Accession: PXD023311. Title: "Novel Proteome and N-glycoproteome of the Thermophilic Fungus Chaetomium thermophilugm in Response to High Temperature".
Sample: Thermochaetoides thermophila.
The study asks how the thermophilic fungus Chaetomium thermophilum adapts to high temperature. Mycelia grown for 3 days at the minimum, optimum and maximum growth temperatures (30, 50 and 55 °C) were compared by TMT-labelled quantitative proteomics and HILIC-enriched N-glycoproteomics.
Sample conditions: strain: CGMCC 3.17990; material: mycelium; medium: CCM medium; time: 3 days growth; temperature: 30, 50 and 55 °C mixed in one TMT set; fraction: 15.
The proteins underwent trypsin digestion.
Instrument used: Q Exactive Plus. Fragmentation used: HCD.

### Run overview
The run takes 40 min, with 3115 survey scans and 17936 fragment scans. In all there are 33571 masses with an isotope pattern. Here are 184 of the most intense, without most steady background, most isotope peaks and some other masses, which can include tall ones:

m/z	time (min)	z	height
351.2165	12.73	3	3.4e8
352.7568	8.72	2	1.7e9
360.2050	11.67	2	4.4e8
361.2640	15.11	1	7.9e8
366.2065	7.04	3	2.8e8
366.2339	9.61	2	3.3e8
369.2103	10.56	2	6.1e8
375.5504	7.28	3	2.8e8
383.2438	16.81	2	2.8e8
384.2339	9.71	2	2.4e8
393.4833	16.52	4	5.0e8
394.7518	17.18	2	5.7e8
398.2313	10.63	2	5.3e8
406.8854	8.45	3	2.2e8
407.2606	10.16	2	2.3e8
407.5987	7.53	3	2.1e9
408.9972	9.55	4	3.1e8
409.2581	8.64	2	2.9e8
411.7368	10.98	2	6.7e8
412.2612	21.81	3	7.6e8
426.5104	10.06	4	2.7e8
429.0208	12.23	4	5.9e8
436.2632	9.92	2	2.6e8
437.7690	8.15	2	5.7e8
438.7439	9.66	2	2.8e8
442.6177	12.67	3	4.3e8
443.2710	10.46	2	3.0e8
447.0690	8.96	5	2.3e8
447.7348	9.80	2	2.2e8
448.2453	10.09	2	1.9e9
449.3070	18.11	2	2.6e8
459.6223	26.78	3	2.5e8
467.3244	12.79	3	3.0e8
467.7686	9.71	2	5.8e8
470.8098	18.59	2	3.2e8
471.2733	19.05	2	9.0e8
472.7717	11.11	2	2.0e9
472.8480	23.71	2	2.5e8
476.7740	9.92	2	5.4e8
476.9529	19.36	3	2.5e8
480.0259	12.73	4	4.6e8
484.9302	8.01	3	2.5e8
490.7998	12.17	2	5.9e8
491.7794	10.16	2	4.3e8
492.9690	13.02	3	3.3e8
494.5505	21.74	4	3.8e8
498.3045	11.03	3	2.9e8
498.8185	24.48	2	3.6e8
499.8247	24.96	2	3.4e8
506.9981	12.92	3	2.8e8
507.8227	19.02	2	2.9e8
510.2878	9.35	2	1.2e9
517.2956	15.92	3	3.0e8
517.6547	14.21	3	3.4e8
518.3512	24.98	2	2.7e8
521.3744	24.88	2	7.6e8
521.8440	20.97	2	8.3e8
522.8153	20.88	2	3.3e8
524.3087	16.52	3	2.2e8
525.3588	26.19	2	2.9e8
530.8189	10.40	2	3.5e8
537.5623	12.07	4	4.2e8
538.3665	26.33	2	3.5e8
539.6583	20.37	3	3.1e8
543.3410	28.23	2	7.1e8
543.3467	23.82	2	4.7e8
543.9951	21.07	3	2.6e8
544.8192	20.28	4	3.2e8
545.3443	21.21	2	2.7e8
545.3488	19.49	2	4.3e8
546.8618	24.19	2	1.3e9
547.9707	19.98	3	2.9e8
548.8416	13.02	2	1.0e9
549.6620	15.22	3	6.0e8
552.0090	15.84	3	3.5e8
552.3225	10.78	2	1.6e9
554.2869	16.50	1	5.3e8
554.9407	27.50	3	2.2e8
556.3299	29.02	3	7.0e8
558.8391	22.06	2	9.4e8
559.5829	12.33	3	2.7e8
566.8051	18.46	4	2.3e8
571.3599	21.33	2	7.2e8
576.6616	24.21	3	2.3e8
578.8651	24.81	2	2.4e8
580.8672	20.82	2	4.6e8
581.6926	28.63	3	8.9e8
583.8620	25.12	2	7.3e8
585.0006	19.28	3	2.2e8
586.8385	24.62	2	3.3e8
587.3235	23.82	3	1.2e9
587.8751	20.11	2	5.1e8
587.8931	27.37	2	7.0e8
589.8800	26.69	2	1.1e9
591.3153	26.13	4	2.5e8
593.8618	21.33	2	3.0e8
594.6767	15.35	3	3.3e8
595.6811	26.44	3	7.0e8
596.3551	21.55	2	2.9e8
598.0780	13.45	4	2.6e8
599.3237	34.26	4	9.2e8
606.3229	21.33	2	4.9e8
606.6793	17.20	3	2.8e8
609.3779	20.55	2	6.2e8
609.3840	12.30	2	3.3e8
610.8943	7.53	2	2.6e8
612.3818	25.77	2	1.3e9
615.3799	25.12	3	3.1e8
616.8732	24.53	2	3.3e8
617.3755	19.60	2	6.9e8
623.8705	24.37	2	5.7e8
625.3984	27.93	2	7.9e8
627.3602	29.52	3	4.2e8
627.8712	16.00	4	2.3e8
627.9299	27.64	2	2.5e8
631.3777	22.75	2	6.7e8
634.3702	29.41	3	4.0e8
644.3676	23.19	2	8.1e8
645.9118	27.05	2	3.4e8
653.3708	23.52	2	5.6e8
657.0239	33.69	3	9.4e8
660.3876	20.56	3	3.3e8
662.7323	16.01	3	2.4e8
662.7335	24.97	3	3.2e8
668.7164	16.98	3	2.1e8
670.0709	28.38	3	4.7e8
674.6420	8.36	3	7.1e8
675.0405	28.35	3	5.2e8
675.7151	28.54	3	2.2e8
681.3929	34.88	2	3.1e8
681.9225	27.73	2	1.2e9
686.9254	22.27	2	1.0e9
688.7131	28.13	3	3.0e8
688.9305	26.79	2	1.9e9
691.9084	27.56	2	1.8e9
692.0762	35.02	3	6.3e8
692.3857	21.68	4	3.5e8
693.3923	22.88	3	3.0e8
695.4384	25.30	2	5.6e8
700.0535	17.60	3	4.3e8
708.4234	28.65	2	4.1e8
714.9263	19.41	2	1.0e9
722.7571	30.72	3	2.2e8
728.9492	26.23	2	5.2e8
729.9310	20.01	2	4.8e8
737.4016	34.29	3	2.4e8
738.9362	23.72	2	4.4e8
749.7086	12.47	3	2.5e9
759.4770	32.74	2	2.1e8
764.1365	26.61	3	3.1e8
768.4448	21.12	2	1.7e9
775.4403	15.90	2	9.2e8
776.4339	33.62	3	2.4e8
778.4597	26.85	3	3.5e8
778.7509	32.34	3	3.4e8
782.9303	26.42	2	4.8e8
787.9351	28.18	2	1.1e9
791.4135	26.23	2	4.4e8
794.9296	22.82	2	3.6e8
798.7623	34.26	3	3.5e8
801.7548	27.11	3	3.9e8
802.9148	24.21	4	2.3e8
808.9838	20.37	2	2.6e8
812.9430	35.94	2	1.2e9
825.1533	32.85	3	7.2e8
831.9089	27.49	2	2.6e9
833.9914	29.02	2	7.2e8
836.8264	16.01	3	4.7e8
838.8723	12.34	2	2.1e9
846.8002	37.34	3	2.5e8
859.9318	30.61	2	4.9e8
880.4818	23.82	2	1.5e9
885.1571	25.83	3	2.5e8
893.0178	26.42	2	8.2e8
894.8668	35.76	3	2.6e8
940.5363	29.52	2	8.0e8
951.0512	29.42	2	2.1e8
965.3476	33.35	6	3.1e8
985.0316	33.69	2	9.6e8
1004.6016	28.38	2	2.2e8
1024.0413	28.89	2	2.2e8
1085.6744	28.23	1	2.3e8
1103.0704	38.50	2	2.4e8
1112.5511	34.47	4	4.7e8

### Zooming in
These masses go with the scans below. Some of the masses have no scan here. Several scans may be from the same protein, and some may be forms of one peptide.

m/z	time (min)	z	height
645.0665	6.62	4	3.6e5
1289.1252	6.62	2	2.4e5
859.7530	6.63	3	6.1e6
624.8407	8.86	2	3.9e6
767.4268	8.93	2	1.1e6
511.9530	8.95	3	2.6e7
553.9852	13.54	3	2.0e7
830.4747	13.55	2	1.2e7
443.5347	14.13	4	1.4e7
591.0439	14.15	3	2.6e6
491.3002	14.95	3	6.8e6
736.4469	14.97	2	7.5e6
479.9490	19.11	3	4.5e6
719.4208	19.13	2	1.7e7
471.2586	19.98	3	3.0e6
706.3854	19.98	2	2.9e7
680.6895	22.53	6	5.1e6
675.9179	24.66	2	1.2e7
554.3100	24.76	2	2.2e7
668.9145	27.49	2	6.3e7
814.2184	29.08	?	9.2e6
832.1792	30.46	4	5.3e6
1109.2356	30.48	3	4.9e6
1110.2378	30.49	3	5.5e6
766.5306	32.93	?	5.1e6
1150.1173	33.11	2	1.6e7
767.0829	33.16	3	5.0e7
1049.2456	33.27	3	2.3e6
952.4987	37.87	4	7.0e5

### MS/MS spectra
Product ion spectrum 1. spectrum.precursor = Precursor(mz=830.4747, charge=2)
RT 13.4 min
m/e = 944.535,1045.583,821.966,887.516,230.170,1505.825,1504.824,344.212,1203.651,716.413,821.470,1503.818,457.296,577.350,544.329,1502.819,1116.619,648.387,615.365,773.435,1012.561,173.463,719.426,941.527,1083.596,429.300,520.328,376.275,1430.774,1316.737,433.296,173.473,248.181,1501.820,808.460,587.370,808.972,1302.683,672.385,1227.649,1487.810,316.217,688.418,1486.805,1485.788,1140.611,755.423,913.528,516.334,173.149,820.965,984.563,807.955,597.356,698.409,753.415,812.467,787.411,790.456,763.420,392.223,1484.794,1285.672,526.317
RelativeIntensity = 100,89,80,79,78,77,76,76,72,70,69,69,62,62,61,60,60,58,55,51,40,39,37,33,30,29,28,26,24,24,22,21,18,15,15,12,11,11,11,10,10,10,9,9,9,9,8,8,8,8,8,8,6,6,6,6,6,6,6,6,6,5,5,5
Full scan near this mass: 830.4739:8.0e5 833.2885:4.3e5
Peak annotations:
tag ion	230.170
a1+	316.217
b1+	344.212
y1+	376.275
a2+	429.300
y2+	433.296
b2+	457.296
a3+	516.334
y3+	520.328
b3-H2O+	526.317
b3+	544.329
y4+	577.350
a4+	587.370
b4-H2O+	597.356
b4+	615.365
y5+	648.387
a5+	688.418
b5-H2O+	698.409
b5+	716.413
y6+	719.426
b6-H2O+	755.423
b6+	773.435
y7+	790.456
precursor-H2O++	821.470
precursor-NH3++	821.966
y8+	887.516
a8+	913.528
b8+	941.527
y9+	944.535
a9+	984.563
b9+	1012.561
y10+	1045.583
b10+	1083.596
y11+	1116.619
b11+	1140.611
y12+	1203.651
b12+	1227.649
y13+	1316.737
Candidates, best first:
1. [+229.1629]-NLSATGPAAAGSGK[+229.1629]	very strong
From: Uncharacterized protein (CTHT_0057340, G0SCI4, Chaetomium thermophilum)

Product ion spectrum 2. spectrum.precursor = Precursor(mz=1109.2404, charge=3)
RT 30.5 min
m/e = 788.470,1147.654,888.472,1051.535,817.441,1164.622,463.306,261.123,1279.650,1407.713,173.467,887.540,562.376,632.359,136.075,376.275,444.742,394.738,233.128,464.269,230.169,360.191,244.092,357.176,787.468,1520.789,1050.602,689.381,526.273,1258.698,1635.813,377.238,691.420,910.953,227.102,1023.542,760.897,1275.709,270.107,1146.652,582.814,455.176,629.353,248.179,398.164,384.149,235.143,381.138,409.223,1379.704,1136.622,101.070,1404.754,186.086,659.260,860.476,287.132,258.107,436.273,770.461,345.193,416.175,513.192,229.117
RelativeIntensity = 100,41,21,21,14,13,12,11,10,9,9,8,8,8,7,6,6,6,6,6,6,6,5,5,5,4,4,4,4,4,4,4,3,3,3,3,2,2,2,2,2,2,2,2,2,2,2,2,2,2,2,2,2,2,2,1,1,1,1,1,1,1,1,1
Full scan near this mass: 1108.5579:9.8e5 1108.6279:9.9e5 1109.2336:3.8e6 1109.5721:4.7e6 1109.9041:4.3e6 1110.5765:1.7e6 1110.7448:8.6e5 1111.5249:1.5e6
Peak annotations:
Q immonium	101.070
Y immonium	136.075
internal GQ	186.086
internal PE	227.102
internal LD	229.117
tag ion	230.169
internal PY-CO	233.128
internal DQ	244.092
internal EQ	258.107
internal PY	261.123
internal QGT	287.132
internal LDQ	357.176
internal PYV	360.191
y1+	376.275
b1+	377.238
y5++	394.738
internal QGTE	416.175
a2+	436.273
y2+	463.306
b2+	464.269
y3+	562.376
y9-H2O++	629.353
b4+	632.359
b5+	689.381
y4+	691.420
y5-H2O+	770.461
y5+	788.470
b6+	817.441
a7+	860.476
y6+	887.540
b7+	888.472
a8+	1023.542
y7+	1050.602
b8+	1051.535
a9+	1136.622
y8+	1147.654
b9+	1164.622
y9+	1275.709
b10+	1279.650
a11+	1379.704
y10+	1404.754
b11+	1407.713
b12+	1520.789
b13+	1635.813
Candidates, best first:
1. [+229.1629]-FSPAGQAYLDQLDQGTEQPYVPEVSK[+229.1629]	very strong
From: Uncharacterized protein (CTHT_0057340, G0SCI4, Chaetomium thermophilum)

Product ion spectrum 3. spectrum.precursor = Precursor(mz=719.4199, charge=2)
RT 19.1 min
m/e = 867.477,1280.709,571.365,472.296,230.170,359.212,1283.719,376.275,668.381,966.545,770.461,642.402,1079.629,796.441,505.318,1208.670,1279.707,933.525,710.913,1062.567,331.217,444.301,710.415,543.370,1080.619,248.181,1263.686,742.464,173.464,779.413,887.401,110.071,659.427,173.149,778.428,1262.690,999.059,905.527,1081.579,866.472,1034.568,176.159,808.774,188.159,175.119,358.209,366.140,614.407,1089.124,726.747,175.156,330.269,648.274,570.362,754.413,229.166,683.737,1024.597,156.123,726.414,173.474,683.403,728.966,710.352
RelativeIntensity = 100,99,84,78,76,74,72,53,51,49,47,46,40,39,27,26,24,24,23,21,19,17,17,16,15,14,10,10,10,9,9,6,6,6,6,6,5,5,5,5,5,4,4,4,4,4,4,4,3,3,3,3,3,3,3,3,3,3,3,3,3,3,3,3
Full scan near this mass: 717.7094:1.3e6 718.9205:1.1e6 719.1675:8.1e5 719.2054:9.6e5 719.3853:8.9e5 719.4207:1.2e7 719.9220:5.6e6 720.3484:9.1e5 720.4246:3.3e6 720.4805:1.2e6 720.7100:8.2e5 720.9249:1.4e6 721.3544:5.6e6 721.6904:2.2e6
Peak annotations:
tag ion	230.170
a1+	331.217
b1+	359.212
y1+	376.275
a2+	444.301
b2+	472.296
y2+	505.318
a3+	543.370
b3+	571.365
a4+	614.407
b4+	642.402
y3+	668.381
precursor-H2O++	710.415
precursor-NH3++	710.913
a5+	742.464
b5+	770.461
y4-H2O+	778.428
y4-NH3+	779.413
y4+	796.441
y5+	867.477
a6+	905.527
b6+	933.525
y6+	966.545
a7+	1034.568
b7+	1062.567
y7+	1079.629
Candidates, best first:
1. [+229.1629]-ELVAQYEK[+229.1629]	very strong
From: Elongation factor G, mitochondrial (MEF1, G0SBX5, Chaetomium thermophilum)

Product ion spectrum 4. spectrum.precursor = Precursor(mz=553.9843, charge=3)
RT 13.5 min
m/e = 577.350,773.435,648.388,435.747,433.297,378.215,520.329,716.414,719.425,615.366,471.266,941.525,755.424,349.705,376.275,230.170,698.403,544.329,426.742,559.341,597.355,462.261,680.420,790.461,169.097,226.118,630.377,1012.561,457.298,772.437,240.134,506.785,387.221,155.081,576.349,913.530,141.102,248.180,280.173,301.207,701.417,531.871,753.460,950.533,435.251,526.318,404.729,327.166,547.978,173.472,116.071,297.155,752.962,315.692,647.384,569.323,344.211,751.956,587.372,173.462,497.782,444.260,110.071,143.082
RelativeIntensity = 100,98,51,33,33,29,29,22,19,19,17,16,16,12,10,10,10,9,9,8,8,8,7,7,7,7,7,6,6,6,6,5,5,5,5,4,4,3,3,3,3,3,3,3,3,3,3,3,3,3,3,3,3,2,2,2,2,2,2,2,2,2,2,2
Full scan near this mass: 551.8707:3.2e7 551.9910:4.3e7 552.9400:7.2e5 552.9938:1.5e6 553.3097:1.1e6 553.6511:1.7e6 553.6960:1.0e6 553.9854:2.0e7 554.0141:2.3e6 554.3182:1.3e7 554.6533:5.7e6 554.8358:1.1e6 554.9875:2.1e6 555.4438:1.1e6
Same neutral mass as scan 1, in a different charge state and at about the same time. Recurring here: that scan's b9+, y1+, y2+, y3+, y4+, y5+, y6+ and y7+.
Peak annotations:
internal PA-CO	141.102
internal AA	143.082
internal GP	155.081
internal PA	169.097
internal GPA	226.118
tag ion	230.170
internal PAA	240.134
y4-H2O++	280.173
internal GPAA	297.155
y5-H2O++	315.692
internal ATGP	327.166
b1+	344.211
y1+	376.275
y7-NH3++	387.221
y2+	433.297
y8-H2O++	435.251
y8-NH3++	435.747
y8++	444.260
b2+	457.298
y3+	520.329
b3-H2O+	526.318
b3+	544.329
precursor-H2O+++	547.978
y4-H2O+	559.341
y4+	577.350
a4+	587.372
b4-H2O+	597.355
b4+	615.366
y5-H2O+	630.377
y5+	648.388
b5-H2O+	698.403
y6-H2O+	701.417
b5+	716.414
y6+	719.425
b6-H2O+	755.424
b6+	773.435
y7+	790.461
a8+	913.530
b8+	941.525
b9+	1012.561
Candidates, best first:
1. [+229.1629]-NLSATGPAAAGSGK[+229.1629]	very strong
From: Uncharacterized protein (CTHT_0057340, G0SCI4, Chaetomium thermophilum)

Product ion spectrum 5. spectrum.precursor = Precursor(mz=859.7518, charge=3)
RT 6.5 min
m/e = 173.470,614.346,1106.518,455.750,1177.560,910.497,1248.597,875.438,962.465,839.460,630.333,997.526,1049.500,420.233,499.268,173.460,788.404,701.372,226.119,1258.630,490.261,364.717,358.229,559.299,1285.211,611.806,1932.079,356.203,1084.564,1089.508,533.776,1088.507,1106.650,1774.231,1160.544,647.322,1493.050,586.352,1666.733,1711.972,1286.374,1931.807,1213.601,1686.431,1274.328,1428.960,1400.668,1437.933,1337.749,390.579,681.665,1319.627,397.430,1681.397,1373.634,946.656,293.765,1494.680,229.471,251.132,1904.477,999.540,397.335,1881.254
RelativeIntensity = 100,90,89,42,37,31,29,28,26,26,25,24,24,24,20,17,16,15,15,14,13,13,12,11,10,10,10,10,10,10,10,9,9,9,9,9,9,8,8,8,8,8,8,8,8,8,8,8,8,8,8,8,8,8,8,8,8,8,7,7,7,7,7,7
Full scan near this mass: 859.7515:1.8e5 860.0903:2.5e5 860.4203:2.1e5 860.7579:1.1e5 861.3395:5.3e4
Peak annotations:
internal QP	226.119
b1+	358.229
y4+	559.299
a3+	586.352
b3+	614.346
y5+	630.333
y6+	701.372
y7+	788.404
b5+	839.460
y8+	875.438
b6+	910.497
y9+	962.465
b7+	997.526
y10+	1049.500
b8+	1084.564
y11-H2O+	1088.507
y11-NH3+	1089.508
y11+	1106.518
y12-NH3+	1160.544
y12+	1177.560
y13+	1248.597
b10+	1258.630
y14+	1319.627
Candidates, best first:
1. [+229.1629]-QQQPQASSSSAAAGSSSSAAQQQR	very strong
From: Class E vacuolar protein-sorting machinery protein HSE1 (CTHT_0042300, G0SAH4, Chaetomium thermophilum)

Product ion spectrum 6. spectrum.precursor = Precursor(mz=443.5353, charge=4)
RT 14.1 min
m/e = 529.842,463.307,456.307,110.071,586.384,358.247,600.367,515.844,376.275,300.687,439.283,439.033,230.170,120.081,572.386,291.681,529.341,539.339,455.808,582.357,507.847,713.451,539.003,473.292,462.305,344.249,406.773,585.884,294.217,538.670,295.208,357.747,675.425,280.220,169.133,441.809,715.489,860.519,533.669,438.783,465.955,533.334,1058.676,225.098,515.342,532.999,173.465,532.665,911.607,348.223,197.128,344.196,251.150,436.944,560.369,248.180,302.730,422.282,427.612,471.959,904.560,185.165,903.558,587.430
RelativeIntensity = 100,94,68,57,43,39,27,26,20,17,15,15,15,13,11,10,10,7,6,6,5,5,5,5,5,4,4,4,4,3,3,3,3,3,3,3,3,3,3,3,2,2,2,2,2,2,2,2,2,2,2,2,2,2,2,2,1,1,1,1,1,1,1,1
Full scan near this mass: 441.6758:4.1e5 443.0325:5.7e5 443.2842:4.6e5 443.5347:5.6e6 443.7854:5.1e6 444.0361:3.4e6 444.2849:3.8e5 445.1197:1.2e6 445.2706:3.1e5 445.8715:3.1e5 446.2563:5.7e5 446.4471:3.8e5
Peak annotations:
H immonium	110.071
F immonium	120.081
internal PV-CO	169.133
internal PV	197.128
internal HS	225.098
tag ion	230.170
internal LH	251.150
y3-H2O++	291.681
b1++	294.217
y3++	300.687
internal PVF	344.196
y4-H2O++	348.223
b2++	358.247
y1+	376.275
b3++	406.773
b7+++	436.944
precursor-H2O++++	439.033
precursor-NH3++++	439.283
b4++	456.307
y2+	463.307
b8+++	465.955
b5++	529.842
y3-H2O+	582.357
b6++	586.384
b1+	587.430
y3+	600.367
y4+	713.451
b2+	715.489
y5+	860.519
b4+	911.607
b5+	1058.676
Candidates, best first:
1. [+229.1629]-K[+229.1629]QPVFLHSK[+229.1629]	very strong
From: Uncharacterized protein (CTHT_0057340, G0SCI4, Chaetomium thermophilum)

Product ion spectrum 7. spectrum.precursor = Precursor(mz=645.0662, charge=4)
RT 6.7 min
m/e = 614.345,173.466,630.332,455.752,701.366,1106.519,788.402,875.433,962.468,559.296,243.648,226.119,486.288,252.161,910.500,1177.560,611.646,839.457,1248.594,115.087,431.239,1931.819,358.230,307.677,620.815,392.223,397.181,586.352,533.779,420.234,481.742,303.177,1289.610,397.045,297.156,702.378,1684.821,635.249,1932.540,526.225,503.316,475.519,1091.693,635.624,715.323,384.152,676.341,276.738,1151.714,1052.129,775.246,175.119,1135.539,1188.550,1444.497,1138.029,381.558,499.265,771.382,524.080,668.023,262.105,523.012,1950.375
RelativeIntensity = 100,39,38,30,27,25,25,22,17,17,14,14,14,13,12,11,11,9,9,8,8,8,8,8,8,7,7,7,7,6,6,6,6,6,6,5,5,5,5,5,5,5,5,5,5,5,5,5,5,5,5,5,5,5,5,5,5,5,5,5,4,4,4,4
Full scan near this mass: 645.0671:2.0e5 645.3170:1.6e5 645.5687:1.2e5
The same neutral mass as scan 5, in a different charge state and at about the same time. Shared peaks include that scan's y5+, y6+, y7+, y8+, y9+, y11+, y12+ and y13+.
Peak annotations:
y1+	175.119
internal QP	226.119
internal SSS	262.105
internal PQA	297.156
y2+	303.177
b1+	358.230
y3+	431.239
y9++	481.742
b2+	486.288
y4+	559.296
a3+	586.352
b3+	614.345
y5+	630.332
y6+	701.366
y7-NH3+	771.382
y7+	788.402
b5+	839.457
y8+	875.433
b6+	910.500
y9+	962.468
y11+	1106.519
y12+	1177.560
y13+	1248.594
b16-H2O+	1684.821
Candidates, best first:
1. [+229.1629]-QQQPQASSSSAAAGSSSSAAQQQR	very strong
From: Class E vacuolar protein-sorting machinery protein HSE1 (CTHT_0042300, G0SAH4, Chaetomium thermophilum)

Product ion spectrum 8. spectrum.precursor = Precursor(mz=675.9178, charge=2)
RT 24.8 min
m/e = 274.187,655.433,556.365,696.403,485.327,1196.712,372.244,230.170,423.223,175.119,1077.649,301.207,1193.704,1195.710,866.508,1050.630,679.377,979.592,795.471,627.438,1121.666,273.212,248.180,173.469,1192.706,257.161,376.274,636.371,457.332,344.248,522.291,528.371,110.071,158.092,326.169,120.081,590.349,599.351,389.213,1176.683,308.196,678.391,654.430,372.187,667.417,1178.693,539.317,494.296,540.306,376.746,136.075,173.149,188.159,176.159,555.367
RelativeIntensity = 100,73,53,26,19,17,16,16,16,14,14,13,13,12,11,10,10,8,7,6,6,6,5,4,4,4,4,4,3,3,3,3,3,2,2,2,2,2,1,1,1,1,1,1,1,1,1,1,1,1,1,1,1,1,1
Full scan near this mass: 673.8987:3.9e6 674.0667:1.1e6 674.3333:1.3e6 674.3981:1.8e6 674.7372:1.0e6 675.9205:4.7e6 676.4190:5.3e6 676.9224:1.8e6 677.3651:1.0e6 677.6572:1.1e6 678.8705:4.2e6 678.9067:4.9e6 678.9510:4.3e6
Peak annotations:
y1-NH3+	158.092
y1+	175.119
tag ion	230.170
y2-NH3+	257.161
a1+	273.212
y2+	274.187
b1+	301.207
internal PPL	308.196
internal PLD	326.169
a2+	344.248
y3-NH3+	372.187
b2+	372.244
y3+	389.213
internal PPLD	423.223
a3+	457.332
b3+	485.327
internal PPLDV	522.291
a4+	528.371
b4+	556.365
y5+	599.351
a5+	627.438
b5+	655.433
y6-H2O+	678.391
y6-NH3+	679.377
y6+	696.403
y7+	795.471
y8+	866.508
y9+	979.592
y10+	1050.630
b9+	1077.649
Candidates, best first:
1. [+229.1629]-AALAVPPLDVR	very strong
From: Xylulose kinase (CTHT_0022560, G0S4E8, Chaetomium thermophilum)

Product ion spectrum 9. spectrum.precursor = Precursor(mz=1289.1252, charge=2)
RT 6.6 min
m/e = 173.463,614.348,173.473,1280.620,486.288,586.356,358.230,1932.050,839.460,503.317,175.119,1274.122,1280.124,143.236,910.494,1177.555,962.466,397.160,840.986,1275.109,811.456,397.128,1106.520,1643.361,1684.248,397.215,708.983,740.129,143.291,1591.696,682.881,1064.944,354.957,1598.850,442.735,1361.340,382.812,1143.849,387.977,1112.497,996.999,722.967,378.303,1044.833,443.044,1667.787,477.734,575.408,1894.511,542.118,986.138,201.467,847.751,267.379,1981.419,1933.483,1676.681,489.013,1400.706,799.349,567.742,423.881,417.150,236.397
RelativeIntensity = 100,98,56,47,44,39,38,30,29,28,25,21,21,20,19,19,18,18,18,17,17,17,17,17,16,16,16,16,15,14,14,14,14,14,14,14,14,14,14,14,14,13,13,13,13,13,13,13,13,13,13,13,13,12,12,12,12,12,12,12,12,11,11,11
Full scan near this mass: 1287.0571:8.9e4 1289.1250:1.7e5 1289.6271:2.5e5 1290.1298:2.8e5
The same neutral mass as scan 7, in a different charge state and at about the same time. Recurring here: scan 7's b2+, b3+, b5+, b6+, y1+, y9+, y11+ and y12+.
Peak annotations:
y1+	175.119
b1+	358.230
b2+	486.288
a3+	586.356
b3+	614.348
b5+	839.460
b6+	910.494
y9+	962.466
y11+	1106.520
y12+	1177.555
precursor-H2O++	1280.124
precursor-NH3++	1280.620
b12+	1400.706
Candidates, best first:
1. [+229.1629]-QQQPQASSSSAAAGSSSSAAQQQR	strong
From: Class E vacuolar protein-sorting machinery protein HSE1 (CTHT_0042300, G0SAH4, Chaetomium thermophilum)

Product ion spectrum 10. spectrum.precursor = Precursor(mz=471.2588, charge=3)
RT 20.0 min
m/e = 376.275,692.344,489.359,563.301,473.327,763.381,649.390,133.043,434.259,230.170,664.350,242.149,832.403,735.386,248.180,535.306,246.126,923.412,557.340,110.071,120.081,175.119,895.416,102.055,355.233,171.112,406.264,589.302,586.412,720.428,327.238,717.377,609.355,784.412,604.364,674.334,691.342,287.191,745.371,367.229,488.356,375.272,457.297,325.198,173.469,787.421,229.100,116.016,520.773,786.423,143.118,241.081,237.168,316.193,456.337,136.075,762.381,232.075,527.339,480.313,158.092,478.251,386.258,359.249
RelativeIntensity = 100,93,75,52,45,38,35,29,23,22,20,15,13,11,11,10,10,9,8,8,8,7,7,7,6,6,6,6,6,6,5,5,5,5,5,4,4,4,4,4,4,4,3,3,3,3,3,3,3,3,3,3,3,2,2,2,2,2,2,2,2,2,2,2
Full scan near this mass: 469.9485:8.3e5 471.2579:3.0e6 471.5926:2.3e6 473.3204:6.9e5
Peak annotations:
E immonium	102.055
F immonium	120.081
C(cam) immonium	133.043
tag ion	230.170
internal AC[+57.0215]	232.075
b1+	287.191
y3++	325.198
y1-NH3+	359.249
y1+	376.275
a2+	406.264
b2+	434.259
y2+	489.359
a3+	535.306
b3+	563.301
y3+	649.390
a4+	664.350
b4-H2O+	674.334
b4+	692.344
y4+	720.428
a5+	735.386
b5-H2O+	745.371
b5+	763.381
a6+	895.416
b6+	923.412
Candidates, best first:
1. [+229.1629]-GFEEAC[+57.0215]LK[+229.1629]	very strong
From: Elongation factor G, mitochondrial (MEF1, G0SBX5, Chaetomium thermophilum)

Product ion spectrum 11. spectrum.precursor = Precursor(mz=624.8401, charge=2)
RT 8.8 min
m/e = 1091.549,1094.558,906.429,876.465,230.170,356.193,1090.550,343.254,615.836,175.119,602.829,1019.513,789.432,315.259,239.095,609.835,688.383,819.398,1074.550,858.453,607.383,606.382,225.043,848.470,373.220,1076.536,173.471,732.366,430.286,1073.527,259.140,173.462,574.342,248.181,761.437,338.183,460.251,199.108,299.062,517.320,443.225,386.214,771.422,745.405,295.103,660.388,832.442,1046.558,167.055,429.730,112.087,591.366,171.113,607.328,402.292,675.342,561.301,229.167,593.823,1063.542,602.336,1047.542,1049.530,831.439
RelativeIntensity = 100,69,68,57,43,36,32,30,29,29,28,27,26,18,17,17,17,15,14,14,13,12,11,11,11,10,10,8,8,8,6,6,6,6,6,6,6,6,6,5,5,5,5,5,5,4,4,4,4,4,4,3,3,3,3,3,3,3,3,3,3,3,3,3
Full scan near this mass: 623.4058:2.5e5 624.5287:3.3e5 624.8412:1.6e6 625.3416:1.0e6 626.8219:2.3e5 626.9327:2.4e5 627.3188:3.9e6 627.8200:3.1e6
Peak annotations:
R-NH3 immonium	112.087
internal PT-CO	171.113
y1+	175.119
internal PT	199.108
tag ion	230.170
y2-NH3+	259.140
a1+	315.259
b1+	343.254
y3-NH3+	356.193
y3+	373.220
a2+	402.292
b2+	430.286
y4-NH3+	443.225
y4+	460.251
b3+	517.320
y5+	561.301
b4+	574.342
precursor-H2O++	615.836
a5+	660.388
y6+	675.342
b5+	688.383
y7+	732.366
a6+	761.437
b6-H2O+	771.422
b6+	789.432
y8+	819.398
a7+	848.470
b7-H2O+	858.453
b7+	876.465
y9+	906.429
Candidates, best first:
1. [+229.1629]-LSSGNTSPTR	very strong
From: Pyridoxamine 5'-phosphate oxidase-like protein (CTHT_0001150, G0RYZ8, Chaetomium thermophilum)

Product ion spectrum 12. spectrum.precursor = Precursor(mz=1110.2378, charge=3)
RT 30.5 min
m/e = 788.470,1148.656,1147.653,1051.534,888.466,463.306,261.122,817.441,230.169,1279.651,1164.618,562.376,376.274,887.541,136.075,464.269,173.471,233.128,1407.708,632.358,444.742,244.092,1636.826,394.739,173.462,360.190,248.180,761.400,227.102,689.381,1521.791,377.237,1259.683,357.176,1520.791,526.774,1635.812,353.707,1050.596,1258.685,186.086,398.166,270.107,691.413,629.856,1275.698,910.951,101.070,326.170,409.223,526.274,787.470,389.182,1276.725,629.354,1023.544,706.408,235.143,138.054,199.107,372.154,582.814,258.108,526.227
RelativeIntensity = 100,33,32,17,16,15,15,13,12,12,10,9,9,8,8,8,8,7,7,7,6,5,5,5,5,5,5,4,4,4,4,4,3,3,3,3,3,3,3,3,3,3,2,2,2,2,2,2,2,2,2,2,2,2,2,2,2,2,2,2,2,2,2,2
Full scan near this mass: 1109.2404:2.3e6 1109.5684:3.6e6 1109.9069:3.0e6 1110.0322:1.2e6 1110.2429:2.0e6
Peak annotations:
Q immonium	101.070
Y immonium	136.075
internal GQ	186.086
internal PE-CO	199.107
internal PE	227.102
tag ion	230.169
internal PY-CO	233.128
internal DQ	244.092
internal EQ	258.108
internal PY	261.122
internal VPE	326.170
internal LDQ	357.176
internal PYV	360.190
y1+	376.274
b1+	377.237
internal QPY	389.182
y5++	394.739
y2+	463.306
b2+	464.269
y3+	562.376
y9-H2O++	629.354
y9-H2O++ 13C	629.856
b4+	632.358
b5+	689.381
y4+	691.413
y5+	788.470
b6+	817.441
y6+	887.541
b7+	888.466
a8+	1023.544
y7+	1050.596
b8+	1051.534
y8+	1147.653
y8+ 13C	1148.656
b9+	1164.618
y9-NH3+	1258.685
y9-NH3+ 13C	1259.683
y9+	1275.698
b10+	1279.651
b11+	1407.708
b12+	1520.791
b12+ 13C	1521.791
b13+	1635.812
b13+ 13C	1636.826
Candidates, best first:
1. [+229.1629]-FSPAGQAYLDQLDQGTEQPYVPEVSK[+229.1629] at M+3	very strong
From: Uncharacterized protein (CTHT_0057340, G0SCI4, Chaetomium thermophilum)

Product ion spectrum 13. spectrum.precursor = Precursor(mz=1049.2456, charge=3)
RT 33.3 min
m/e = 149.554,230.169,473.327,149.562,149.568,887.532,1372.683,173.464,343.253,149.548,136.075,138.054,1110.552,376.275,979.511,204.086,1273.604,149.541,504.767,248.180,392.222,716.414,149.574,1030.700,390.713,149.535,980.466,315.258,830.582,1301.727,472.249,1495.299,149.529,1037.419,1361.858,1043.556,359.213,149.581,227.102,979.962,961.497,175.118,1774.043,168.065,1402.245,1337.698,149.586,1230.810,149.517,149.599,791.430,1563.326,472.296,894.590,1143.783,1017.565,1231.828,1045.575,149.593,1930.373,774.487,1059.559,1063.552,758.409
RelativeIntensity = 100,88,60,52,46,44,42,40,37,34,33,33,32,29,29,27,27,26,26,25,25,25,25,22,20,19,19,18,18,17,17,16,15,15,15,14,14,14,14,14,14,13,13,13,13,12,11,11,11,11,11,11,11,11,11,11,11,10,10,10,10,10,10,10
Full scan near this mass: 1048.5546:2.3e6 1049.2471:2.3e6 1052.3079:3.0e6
Peak annotations:
Y immonium	136.075
tag ion	230.169
a1+	315.258
b1+	343.253
y1+	376.275
y2+	473.327
y10++	774.487
b5+	791.430
y3+	830.582
y12++	887.532
b7-H2O+	961.497
b7+	979.511
y5+	1030.700
b8+	1110.552
y6+	1143.783
y7+	1230.810
b9+	1273.604
y8+	1361.858
b10+	1372.683
y21++	1402.245
y12+	1774.043
Candidates, best first:
1. [+229.1629]-LPYGMTSMYVPESVMSLSIK[+229.1629]PK[+229.1629]	very strong
From: Elongation factor G, mitochondrial (MEF1, G0SBX5, Chaetomium thermophilum)

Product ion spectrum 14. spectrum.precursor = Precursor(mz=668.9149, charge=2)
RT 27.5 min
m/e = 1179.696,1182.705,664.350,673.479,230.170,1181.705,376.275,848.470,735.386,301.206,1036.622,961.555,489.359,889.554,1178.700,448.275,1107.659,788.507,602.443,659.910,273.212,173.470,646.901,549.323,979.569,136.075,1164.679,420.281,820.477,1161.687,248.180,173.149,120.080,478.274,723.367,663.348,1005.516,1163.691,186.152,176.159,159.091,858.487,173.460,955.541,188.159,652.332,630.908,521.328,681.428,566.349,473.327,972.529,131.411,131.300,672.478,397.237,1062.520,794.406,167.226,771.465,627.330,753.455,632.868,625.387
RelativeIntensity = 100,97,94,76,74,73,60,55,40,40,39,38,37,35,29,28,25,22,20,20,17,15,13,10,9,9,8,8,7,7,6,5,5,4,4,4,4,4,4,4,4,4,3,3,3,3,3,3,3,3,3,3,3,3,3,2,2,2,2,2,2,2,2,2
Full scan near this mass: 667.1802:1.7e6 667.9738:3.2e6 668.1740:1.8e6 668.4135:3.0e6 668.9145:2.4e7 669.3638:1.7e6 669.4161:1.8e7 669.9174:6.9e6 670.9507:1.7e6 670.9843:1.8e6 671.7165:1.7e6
Peak annotations:
F immonium	120.080
tag ion	230.170
a1+	273.212
b1+	301.206
y1+	376.275
a2+	420.281
b2+	448.275
y2+	489.359
a3+	521.328
b3+	549.323
y3+	602.443
precursor-H2O++	659.910
b4+	664.350
y4+	673.479
b5+	735.386
y5+	788.507
a6+	820.477
b6+	848.470
y6+	889.554
b7+	961.555
y7+	1036.622
Candidates, best first:
1. [+229.1629]-AFTDALLK[+229.1629]	very strong
From: Class E vacuolar protein-sorting machinery protein HSE1 (CTHT_0042300, G0SAH4, Chaetomium thermophilum)

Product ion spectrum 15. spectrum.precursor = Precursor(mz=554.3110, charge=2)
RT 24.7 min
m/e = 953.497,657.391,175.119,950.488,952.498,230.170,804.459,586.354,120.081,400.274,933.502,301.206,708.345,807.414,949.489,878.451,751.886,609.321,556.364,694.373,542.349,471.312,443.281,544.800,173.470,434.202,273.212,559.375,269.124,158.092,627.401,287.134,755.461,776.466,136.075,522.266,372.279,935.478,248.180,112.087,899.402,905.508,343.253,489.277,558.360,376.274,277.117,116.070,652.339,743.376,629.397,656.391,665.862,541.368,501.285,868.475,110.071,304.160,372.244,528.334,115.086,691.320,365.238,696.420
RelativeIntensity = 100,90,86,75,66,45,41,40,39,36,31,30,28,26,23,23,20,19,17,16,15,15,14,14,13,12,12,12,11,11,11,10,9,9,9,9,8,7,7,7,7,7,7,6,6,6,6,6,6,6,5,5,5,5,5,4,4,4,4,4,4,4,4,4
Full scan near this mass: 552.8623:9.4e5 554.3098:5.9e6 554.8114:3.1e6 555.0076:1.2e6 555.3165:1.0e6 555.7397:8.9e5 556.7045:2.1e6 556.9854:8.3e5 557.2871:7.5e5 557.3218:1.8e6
Peak annotations:
R-NH3 immonium	112.087
F immonium	120.081
y1-NH3+	158.092
y1+	175.119
tag ion	230.170
a1+	273.212
internal FE	277.117
y2-NH3+	287.134
b1+	301.206
y2+	304.160
a2+	372.279
b2+	400.274
y3-NH3+	434.202
y4+	522.266
a3+	558.360
b3+	586.354
a4+	629.397
b4+	657.391
y5-NH3+	691.320
y5+	708.345
a5+	776.466
b5+	804.459
y6+	807.414
a6+	905.508
b6+	933.502
Candidates, best first:
1. [+229.1629]-AVWAFER	very strong
From: Xylulose kinase (CTHT_0022560, G0S4E8, Chaetomium thermophilum)

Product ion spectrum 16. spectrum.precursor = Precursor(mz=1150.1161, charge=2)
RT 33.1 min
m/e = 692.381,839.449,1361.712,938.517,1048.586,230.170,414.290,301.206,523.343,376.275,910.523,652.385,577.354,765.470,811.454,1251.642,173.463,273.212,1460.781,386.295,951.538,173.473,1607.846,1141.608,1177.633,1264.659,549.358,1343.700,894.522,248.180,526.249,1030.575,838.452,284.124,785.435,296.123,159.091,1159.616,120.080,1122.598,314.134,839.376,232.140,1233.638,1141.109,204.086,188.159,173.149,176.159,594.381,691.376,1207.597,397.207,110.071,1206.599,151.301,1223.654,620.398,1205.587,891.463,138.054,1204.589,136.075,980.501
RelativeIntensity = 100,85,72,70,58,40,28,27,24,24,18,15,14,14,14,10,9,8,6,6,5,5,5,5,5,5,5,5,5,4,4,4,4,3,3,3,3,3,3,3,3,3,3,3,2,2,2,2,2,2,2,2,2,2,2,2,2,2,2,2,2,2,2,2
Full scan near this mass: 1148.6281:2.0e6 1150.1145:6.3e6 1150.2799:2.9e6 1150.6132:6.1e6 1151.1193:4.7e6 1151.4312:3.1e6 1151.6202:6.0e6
Peak annotations:
F immonium	120.080
Y immonium	136.075
tag ion	230.170
a1+	273.212
internal EPG	284.124
internal PSE-H2O	296.123
b1+	301.206
internal PSE	314.134
y1+	376.275
a2+	386.295
internal PGEL	397.207
b2+	414.290
y2+	523.343
internal PGELE	526.249
a3+	549.358
b3+	577.354
y3+	652.385
b4+	692.381
y4+	765.470
a5+	811.454
b5+	839.449
a6+	910.523
b6+	938.517
y6+	951.538
y7-H2O+	1030.575
y7+	1048.586
b8+	1122.598
precursor-H2O++	1141.109
precursor-NH3++	1141.608
y8-H2O+	1159.616
y8+	1177.633
a9+	1223.654
b9-H2O+	1233.638
b9+	1251.642
y9+	1264.659
y10-H2O+	1343.700
y10+	1361.712
y11+	1460.781
y12+	1607.846
Candidates, best first:
1. [+229.1629]-ALYDFVPSEPGELEFK[+229.1629]	very strong
From: Class E vacuolar protein-sorting machinery protein HSE1 (CTHT_0042300, G0SAH4, Chaetomium thermophilum)

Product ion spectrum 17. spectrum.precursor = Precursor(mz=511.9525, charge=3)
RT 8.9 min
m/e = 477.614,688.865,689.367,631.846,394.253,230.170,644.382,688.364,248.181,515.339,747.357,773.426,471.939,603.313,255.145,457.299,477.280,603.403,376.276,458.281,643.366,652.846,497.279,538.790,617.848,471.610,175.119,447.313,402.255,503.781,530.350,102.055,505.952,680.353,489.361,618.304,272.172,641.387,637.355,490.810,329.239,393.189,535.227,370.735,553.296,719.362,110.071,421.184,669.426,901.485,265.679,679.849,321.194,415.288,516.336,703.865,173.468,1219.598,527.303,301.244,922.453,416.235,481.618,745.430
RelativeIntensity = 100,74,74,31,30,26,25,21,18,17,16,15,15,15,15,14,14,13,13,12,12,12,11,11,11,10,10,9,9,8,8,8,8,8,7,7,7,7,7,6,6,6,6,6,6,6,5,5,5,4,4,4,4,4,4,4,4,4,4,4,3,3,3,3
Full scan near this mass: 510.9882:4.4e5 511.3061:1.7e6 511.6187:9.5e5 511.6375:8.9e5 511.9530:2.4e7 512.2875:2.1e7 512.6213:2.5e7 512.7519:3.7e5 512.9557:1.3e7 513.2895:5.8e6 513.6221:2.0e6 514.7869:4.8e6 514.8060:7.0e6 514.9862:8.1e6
Peak annotations:
E immonium	102.055
y1+	175.119
tag ion	230.170
y2-NH3+	255.145
y2+	272.172
a1+	301.244
b1+	329.239
y5++	394.253
b2+	458.281
precursor-H2O+++	505.952
internal TGK[+229.1629]	516.336
y7++	538.790
y8++	603.313
b7++	631.846
y4-NH3+	669.426
a4+	719.362
b4+	747.357
Candidates, best first:
1. [+229.1629]-VEC[+57.0215]ETGK[+229.1629]PR	very strong
From: Elongation factor G, mitochondrial (MEF1, G0SBX5, Chaetomium thermophilum)

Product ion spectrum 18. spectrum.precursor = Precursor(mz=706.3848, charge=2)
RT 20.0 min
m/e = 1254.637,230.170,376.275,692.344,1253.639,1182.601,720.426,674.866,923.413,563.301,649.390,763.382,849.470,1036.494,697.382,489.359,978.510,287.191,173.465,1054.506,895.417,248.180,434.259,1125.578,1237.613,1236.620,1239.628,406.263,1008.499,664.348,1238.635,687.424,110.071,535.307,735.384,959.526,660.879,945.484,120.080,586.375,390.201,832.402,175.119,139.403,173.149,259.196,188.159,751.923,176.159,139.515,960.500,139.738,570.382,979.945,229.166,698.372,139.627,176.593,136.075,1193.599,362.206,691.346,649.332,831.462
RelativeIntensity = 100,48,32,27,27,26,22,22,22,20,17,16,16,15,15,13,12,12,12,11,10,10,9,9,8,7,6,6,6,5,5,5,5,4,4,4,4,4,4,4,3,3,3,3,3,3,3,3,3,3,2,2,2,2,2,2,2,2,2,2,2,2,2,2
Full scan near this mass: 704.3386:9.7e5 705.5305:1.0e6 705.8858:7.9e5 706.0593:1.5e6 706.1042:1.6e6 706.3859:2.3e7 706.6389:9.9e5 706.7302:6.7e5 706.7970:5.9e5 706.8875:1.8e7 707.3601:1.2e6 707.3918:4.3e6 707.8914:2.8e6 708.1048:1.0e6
Same neutral mass as scan 10, in a different charge state and at about the same time. Shared peaks include that scan's b3+, b4+, b5+, b6+, y1+, y2+, y3+ and y4+.
Peak annotations:
F immonium	120.080
tag ion	230.170
a1+	259.196
b1+	287.191
y1+	376.275
a2+	406.263
b2+	434.259
y2+	489.359
a3+	535.307
b3+	563.301
y3+	649.390
a4+	664.348
b4+	692.344
precursor-H2O++	697.382
y4+	720.426
a5+	735.384
b5+	763.382
y5-H2O+	831.462
y5+	849.470
a6+	895.417
b6+	923.413
y6-H2O+	960.500
y6+	978.510
a7+	1008.499
b7+	1036.494
y7+	1125.578
Candidates, best first:
1. [+229.1629]-GFEEAC[+57.0215]LK[+229.1629]	very strong
From: Elongation factor G, mitochondrial (MEF1, G0SBX5, Chaetomium thermophilum)

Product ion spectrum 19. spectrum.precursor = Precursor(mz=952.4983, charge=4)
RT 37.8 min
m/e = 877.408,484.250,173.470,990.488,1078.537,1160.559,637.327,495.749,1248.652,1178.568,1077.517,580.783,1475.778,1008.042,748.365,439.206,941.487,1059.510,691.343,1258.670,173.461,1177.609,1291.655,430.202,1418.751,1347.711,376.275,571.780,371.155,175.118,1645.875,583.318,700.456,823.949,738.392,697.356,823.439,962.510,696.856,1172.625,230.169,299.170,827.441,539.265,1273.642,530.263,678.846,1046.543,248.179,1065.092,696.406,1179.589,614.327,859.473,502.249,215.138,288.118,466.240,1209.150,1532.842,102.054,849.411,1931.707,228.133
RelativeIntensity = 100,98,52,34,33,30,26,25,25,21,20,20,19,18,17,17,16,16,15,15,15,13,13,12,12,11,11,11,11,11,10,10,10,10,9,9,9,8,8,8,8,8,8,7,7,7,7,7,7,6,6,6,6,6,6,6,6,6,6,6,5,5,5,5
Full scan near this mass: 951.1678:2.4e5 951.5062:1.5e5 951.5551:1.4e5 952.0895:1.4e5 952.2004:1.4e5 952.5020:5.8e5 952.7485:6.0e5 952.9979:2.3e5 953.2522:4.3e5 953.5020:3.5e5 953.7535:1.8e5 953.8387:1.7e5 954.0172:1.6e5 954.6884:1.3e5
Peak annotations:
E immonium	102.054
y1+	175.118
internal TI	215.138
internal IN	228.133
tag ion	230.169
internal TAD	288.118
internal INA	299.170
y4-H2O+	466.240
y4+	484.250
y5+	583.318
b5+	691.343
y6+	696.406
y14++	738.392
b6+	748.365
y16++	823.439
y7+	827.441
a7+	849.411
b7+	877.408
y8+	941.487
b8+	990.488
y20++	1008.042
b9-H2O+	1059.510
b9+	1077.517
y9+	1078.537
b10-H2O+	1160.559
y23++	1172.625
y10+	1177.609
b10+	1178.568
y11+	1248.652
y25++	1258.670
b11-H2O+	1273.642
b11+	1291.655
y12+	1347.711
y13+	1418.751
y14+	1475.778
y16+	1645.875
Candidates, best first:
1. [+229.1629]-DTTGSGELSTITADTLINAAGLGAVAVHNMIVPPDR	very strong
From: L-2-hydroxyglutarate dehydrogenase, mitochondrial (CTHT_0033760, G0S5V5, Chaetomium thermophilum)

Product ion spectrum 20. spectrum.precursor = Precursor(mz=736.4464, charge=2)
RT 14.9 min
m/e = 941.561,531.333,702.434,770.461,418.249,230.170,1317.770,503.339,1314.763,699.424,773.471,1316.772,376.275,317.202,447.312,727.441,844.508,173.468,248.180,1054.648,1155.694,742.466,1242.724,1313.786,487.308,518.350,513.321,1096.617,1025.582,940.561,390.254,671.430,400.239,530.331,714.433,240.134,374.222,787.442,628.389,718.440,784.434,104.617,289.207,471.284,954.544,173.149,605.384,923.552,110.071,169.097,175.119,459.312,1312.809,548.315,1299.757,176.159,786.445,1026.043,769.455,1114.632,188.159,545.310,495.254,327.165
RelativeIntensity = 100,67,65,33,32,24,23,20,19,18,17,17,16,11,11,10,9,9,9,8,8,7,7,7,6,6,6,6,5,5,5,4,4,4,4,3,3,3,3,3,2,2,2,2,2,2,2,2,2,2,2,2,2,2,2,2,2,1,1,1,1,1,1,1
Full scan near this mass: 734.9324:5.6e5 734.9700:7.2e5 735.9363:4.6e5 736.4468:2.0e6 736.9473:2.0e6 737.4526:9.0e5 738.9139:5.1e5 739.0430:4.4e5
Peak annotations:
internal PA	169.097
tag ion	230.170
internal PAA	240.134
a1+	289.207
b1+	317.202
internal AAPS	327.165
y1+	376.275
a2+	390.254
b2-H2O+	400.239
b2+	418.249
y2+	447.312
y8++	471.284
internal PAAPSA	495.254
a3+	503.339
b3-H2O+	513.321
y3+	518.350
b3+	531.333
y4+	605.384
b4+	628.389
a5+	671.430
b5+	699.424
y5+	702.434
precursor-H2O++	727.441
a6+	742.466
b6+	770.461
y6+	773.471
y7+	844.508
y8-H2O+	923.552
y8+	941.561
b8+	954.544
b9+	1025.582
y9+	1054.648
b10+	1096.617
y10+	1155.694
Candidates, best first:
1. [+229.1629]-STLPAAPSAAK[+229.1629]	very strong
From: Putative paired amphipathic helix protein (CTHT_0054930, G0SBV5, Chaetomium thermophilum)

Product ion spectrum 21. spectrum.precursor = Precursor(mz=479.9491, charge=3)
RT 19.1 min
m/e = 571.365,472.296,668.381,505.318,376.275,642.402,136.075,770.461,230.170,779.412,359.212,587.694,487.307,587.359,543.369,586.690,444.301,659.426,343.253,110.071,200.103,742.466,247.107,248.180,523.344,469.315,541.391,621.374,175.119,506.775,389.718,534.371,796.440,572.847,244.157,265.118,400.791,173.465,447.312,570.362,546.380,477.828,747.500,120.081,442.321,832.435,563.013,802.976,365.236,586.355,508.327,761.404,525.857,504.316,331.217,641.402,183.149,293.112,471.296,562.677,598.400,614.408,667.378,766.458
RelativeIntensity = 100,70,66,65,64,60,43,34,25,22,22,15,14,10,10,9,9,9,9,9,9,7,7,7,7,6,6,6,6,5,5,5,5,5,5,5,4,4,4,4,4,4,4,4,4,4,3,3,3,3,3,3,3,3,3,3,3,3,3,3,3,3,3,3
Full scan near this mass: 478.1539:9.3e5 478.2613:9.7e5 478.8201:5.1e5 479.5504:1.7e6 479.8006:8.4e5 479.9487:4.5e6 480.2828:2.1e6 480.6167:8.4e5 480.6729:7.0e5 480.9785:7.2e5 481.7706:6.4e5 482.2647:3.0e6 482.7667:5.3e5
Same neutral mass as scan 3, at another charge and at about the same time. Shared peaks include scan 3's b2+, b3+, b4+, b5+, y1+, y2+, y3+ and y4+.
Peak annotations:
Y immonium	136.075
internal AQ	200.103
tag ion	230.170
y2-H2O++	244.157
internal YE-CO	265.118
internal YE	293.112
a1+	331.217
b1+	359.212
y1+	376.275
y4-H2O++	389.718
a2+	444.301
b2+	472.296
y2-H2O+	487.307
y2+	505.318
a3+	543.369
b3+	571.365
a4+	614.408
b4+	642.402
y3+	668.381
a5+	742.466
b5+	770.461
y4-NH3+	779.412
y4+	796.440
Candidates, best first:
1. [+229.1629]-ELVAQYEK[+229.1629]	very strong
From: Elongation factor G, mitochondrial (MEF1, G0SBX5, Chaetomium thermophilum)

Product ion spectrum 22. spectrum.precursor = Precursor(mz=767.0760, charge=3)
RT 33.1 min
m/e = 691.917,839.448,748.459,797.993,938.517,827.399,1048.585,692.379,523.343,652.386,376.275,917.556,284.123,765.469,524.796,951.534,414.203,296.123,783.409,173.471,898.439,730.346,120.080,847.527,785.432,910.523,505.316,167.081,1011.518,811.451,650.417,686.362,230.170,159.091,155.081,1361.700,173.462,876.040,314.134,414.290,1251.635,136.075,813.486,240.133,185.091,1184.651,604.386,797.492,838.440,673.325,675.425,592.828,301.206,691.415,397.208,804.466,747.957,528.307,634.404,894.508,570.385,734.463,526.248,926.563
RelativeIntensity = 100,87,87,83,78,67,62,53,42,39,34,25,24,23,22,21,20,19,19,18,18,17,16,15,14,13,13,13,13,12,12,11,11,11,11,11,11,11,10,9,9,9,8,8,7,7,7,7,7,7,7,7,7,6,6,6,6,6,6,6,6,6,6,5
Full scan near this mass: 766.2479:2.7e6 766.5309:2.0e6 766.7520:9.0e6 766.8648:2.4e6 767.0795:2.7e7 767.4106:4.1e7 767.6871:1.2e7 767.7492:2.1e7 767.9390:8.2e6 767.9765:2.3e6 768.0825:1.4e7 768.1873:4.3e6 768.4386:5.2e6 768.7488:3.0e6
The same neutral mass as scan 16, in a different charge state and at about the same time. Recurring here: scan 16's b9+, y1+, y2+, y3+, y4+, y6+, y7+ and y10+.
Peak annotations:
F immonium	120.080
Y immonium	136.075
internal PG	155.081
internal PS-H2O	167.081
internal PS	185.091
tag ion	230.170
internal EPG	284.123
internal PSE-H2O	296.123
b1+	301.206
internal PSE	314.134
y1+	376.275
internal PGEL	397.208
b2+	414.290
y2+	523.343
y7++	524.796
internal PGELE	526.248
y3+	652.386
b4+	692.379
y4+	765.469
a5+	811.451
b5+	839.448
y5+	894.508
a6+	910.523
b6+	938.517
y6+	951.534
y7+	1048.585
b9+	1251.635
y10+	1361.700
Candidates, best first:
1. [+229.1629]-ALYDFVPSEPGELEFK[+229.1629]	very strong
From: Class E vacuolar protein-sorting machinery protein HSE1 (CTHT_0042300, G0SAH4, Chaetomium thermophilum)
Probably mixed in: [+229.1629]-HAVIYLEEYFEAVEK[+229.1629] (3+, m/z 766.75): y2+ 505.316, y3+ 604.386, b4+ 650.417, y4+ 675.425, y5+ 804.466, b6+ 926.563, b8+ 1184.651

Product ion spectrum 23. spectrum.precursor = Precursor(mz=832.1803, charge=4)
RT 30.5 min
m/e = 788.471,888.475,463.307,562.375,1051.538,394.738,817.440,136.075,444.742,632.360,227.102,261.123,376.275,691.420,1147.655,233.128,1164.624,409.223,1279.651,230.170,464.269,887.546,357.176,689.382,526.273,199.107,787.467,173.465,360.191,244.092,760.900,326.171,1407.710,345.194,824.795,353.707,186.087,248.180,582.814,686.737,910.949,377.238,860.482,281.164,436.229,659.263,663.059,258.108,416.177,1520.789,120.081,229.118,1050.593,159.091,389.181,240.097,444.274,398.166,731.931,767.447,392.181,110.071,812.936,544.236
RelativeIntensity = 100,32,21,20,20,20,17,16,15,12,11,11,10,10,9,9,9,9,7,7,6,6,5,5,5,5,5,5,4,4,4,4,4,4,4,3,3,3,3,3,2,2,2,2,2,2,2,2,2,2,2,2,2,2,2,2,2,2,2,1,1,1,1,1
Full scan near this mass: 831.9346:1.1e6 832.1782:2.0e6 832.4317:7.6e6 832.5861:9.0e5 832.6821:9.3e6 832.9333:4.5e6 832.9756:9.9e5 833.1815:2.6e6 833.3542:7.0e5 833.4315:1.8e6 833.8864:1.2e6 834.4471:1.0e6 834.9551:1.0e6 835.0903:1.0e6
The same neutral mass as scan 2, in a different charge state and at about the same time. Shared peaks include that scan's y2+, y3+, y4+, y5+, y5++, y6+, y7+ and y8+.
Peak annotations:
F immonium	120.081
Y immonium	136.075
internal GQ	186.087
internal PE-CO	199.107
internal PE	227.102
internal LD	229.118
tag ion	230.170
internal PY-CO	233.128
internal EQ-H2O	240.097
internal DQ	244.092
internal EQ	258.108
internal PY	261.123
internal VPE	326.171
internal LDQ	357.176
internal PYV	360.191
y1+	376.275
b1+	377.238
internal QPY	389.181
internal YLD	392.181
y5++	394.738
internal QGTE	416.177
y6++	444.274
y2+	463.307
b2+	464.269
y3+	562.375
b4+	632.360
b5+	689.382
y4+	691.420
y5+	788.471
b6+	817.440
a7+	860.482
y6+	887.546
b7+	888.475
y7+	1050.593
b8+	1051.538
y8+	1147.655
b9+	1164.624
b10+	1279.651
b11+	1407.710
b12+	1520.789
Candidates, best first:
1. [+229.1629]-FSPAGQAYLDQLDQGTEQPYVPEVSK[+229.1629]	very strong
From: Uncharacterized protein (CTHT_0057340, G0SCI4, Chaetomium thermophilum)

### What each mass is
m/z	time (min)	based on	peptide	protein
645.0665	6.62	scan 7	[+229.1629]-QQQPQASSSSAAAGSSSSAAQQQR	Class E vacuolar protein-sorting machinery protein HSE1 (G0SAH4)
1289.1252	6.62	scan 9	[+229.1629]-QQQPQASSSSAAAGSSSSAAQQQR	Class E vacuolar protein-sorting machinery protein HSE1 (G0SAH4)
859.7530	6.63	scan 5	[+229.1629]-QQQPQASSSSAAAGSSSSAAQQQR	Class E vacuolar protein-sorting machinery protein HSE1 (G0SAH4)
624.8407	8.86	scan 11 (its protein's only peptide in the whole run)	[+229.1629]-LSSGNTSPTR	Pyridoxamine 5'-phosphate oxidase-like protein (G0RYZ8) (rests on one peptide)
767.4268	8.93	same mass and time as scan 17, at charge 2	[+229.1629]-VEC[+57.0215]ETGK[+229.1629]PR	MEF1
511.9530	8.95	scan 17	[+229.1629]-VEC[+57.0215]ETGK[+229.1629]PR	MEF1
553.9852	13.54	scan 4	[+229.1629]-NLSATGPAAAGSGK[+229.1629]	Uncharacterized protein (G0SCI4)
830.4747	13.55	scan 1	[+229.1629]-NLSATGPAAAGSGK[+229.1629]	Uncharacterized protein (G0SCI4)
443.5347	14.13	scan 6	[+229.1629]-K[+229.1629]QPVFLHSK[+229.1629]	Uncharacterized protein (G0SCI4)
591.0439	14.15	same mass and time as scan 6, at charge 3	[+229.1629]-K[+229.1629]QPVFLHSK[+229.1629]	Uncharacterized protein (G0SCI4)
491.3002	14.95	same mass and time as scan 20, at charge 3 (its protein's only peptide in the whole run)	[+229.1629]-STLPAAPSAAK[+229.1629]	Putative paired amphipathic helix protein (G0SBV5) (rests on one peptide)
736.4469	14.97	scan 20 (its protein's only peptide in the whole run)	[+229.1629]-STLPAAPSAAK[+229.1629]	Putative paired amphipathic helix protein (G0SBV5) (rests on one peptide)
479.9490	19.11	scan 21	[+229.1629]-ELVAQYEK[+229.1629]	MEF1
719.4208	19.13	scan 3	[+229.1629]-ELVAQYEK[+229.1629]	MEF1
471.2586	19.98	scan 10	[+229.1629]-GFEEAC[+57.0215]LK[+229.1629]	MEF1
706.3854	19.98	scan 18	[+229.1629]-GFEEAC[+57.0215]LK[+229.1629]	MEF1
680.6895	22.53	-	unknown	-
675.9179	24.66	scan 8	[+229.1629]-AALAVPPLDVR	Xylulose kinase (G0S4E8)
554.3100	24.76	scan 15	[+229.1629]-AVWAFER	Xylulose kinase (G0S4E8)
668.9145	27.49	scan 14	[+229.1629]-AFTDALLK[+229.1629]	Class E vacuolar protein-sorting machinery protein HSE1 (G0SAH4)
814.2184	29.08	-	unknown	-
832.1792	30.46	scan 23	[+229.1629]-FSPAGQAYLDQLDQGTEQPYVPEVSK[+229.1629]	Uncharacterized protein (G0SCI4)
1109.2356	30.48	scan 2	[+229.1629]-FSPAGQAYLDQLDQGTEQPYVPEVSK[+229.1629]	Uncharacterized protein (G0SCI4)
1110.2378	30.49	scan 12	[+229.1629]-FSPAGQAYLDQLDQGTEQPYVPEVSK[+229.1629] at M+3	Uncharacterized protein (G0SCI4)
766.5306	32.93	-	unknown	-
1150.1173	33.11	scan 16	[+229.1629]-ALYDFVPSEPGELEFK[+229.1629]	Class E vacuolar protein-sorting machinery protein HSE1 (G0SAH4)
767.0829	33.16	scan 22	[+229.1629]-ALYDFVPSEPGELEFK[+229.1629]	Class E vacuolar protein-sorting machinery protein HSE1 (G0SAH4)
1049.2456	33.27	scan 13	[+229.1629]-LPYGMTSMYVPESVMSLSIK[+229.1629]PK[+229.1629]	MEF1
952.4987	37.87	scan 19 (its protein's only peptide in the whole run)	[+229.1629]-DTTGSGELSTITADTLINAAGLGAVAVHNMIVPPDR	L-2-hydroxyglutarate dehydrogenase, mitochondrial (G0S5V5) (rests on one peptide)

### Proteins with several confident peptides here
- Scans 1, 2, 4, 6, 12 and 23: 3 peptides of Uncharacterized protein (CTHT_0057340, G0SCI4, Chaetomium thermophilum). These scans cover residues 138-151, 234-259 and 314-322 of its 414 residues.
- Scans 3, 10, 13, 17, 18 and 21: 4 peptides of Elongation factor G, mitochondrial (MEF1, G0SBX5, Chaetomium thermophilum). These scans cover residues 986-1007, 1063-1071, 1137-1144 and 1277-1284 of its 1292 residues.
- Scans 5, 7, 9, 14, 16 and 22: 3 peptides of Class E vacuolar protein-sorting machinery protein HSE1 (CTHT_0042300, G0SAH4, Chaetomium thermophilum). These scans cover residues 89-96, 186-209 and 233-248 of its 696 residues.
- Scans 8 and 15: 2 peptides of Xylulose kinase (CTHT_0022560, G0S4E8, Chaetomium thermophilum). These scans cover residues 371-381 and 511-517 of its 573 residues.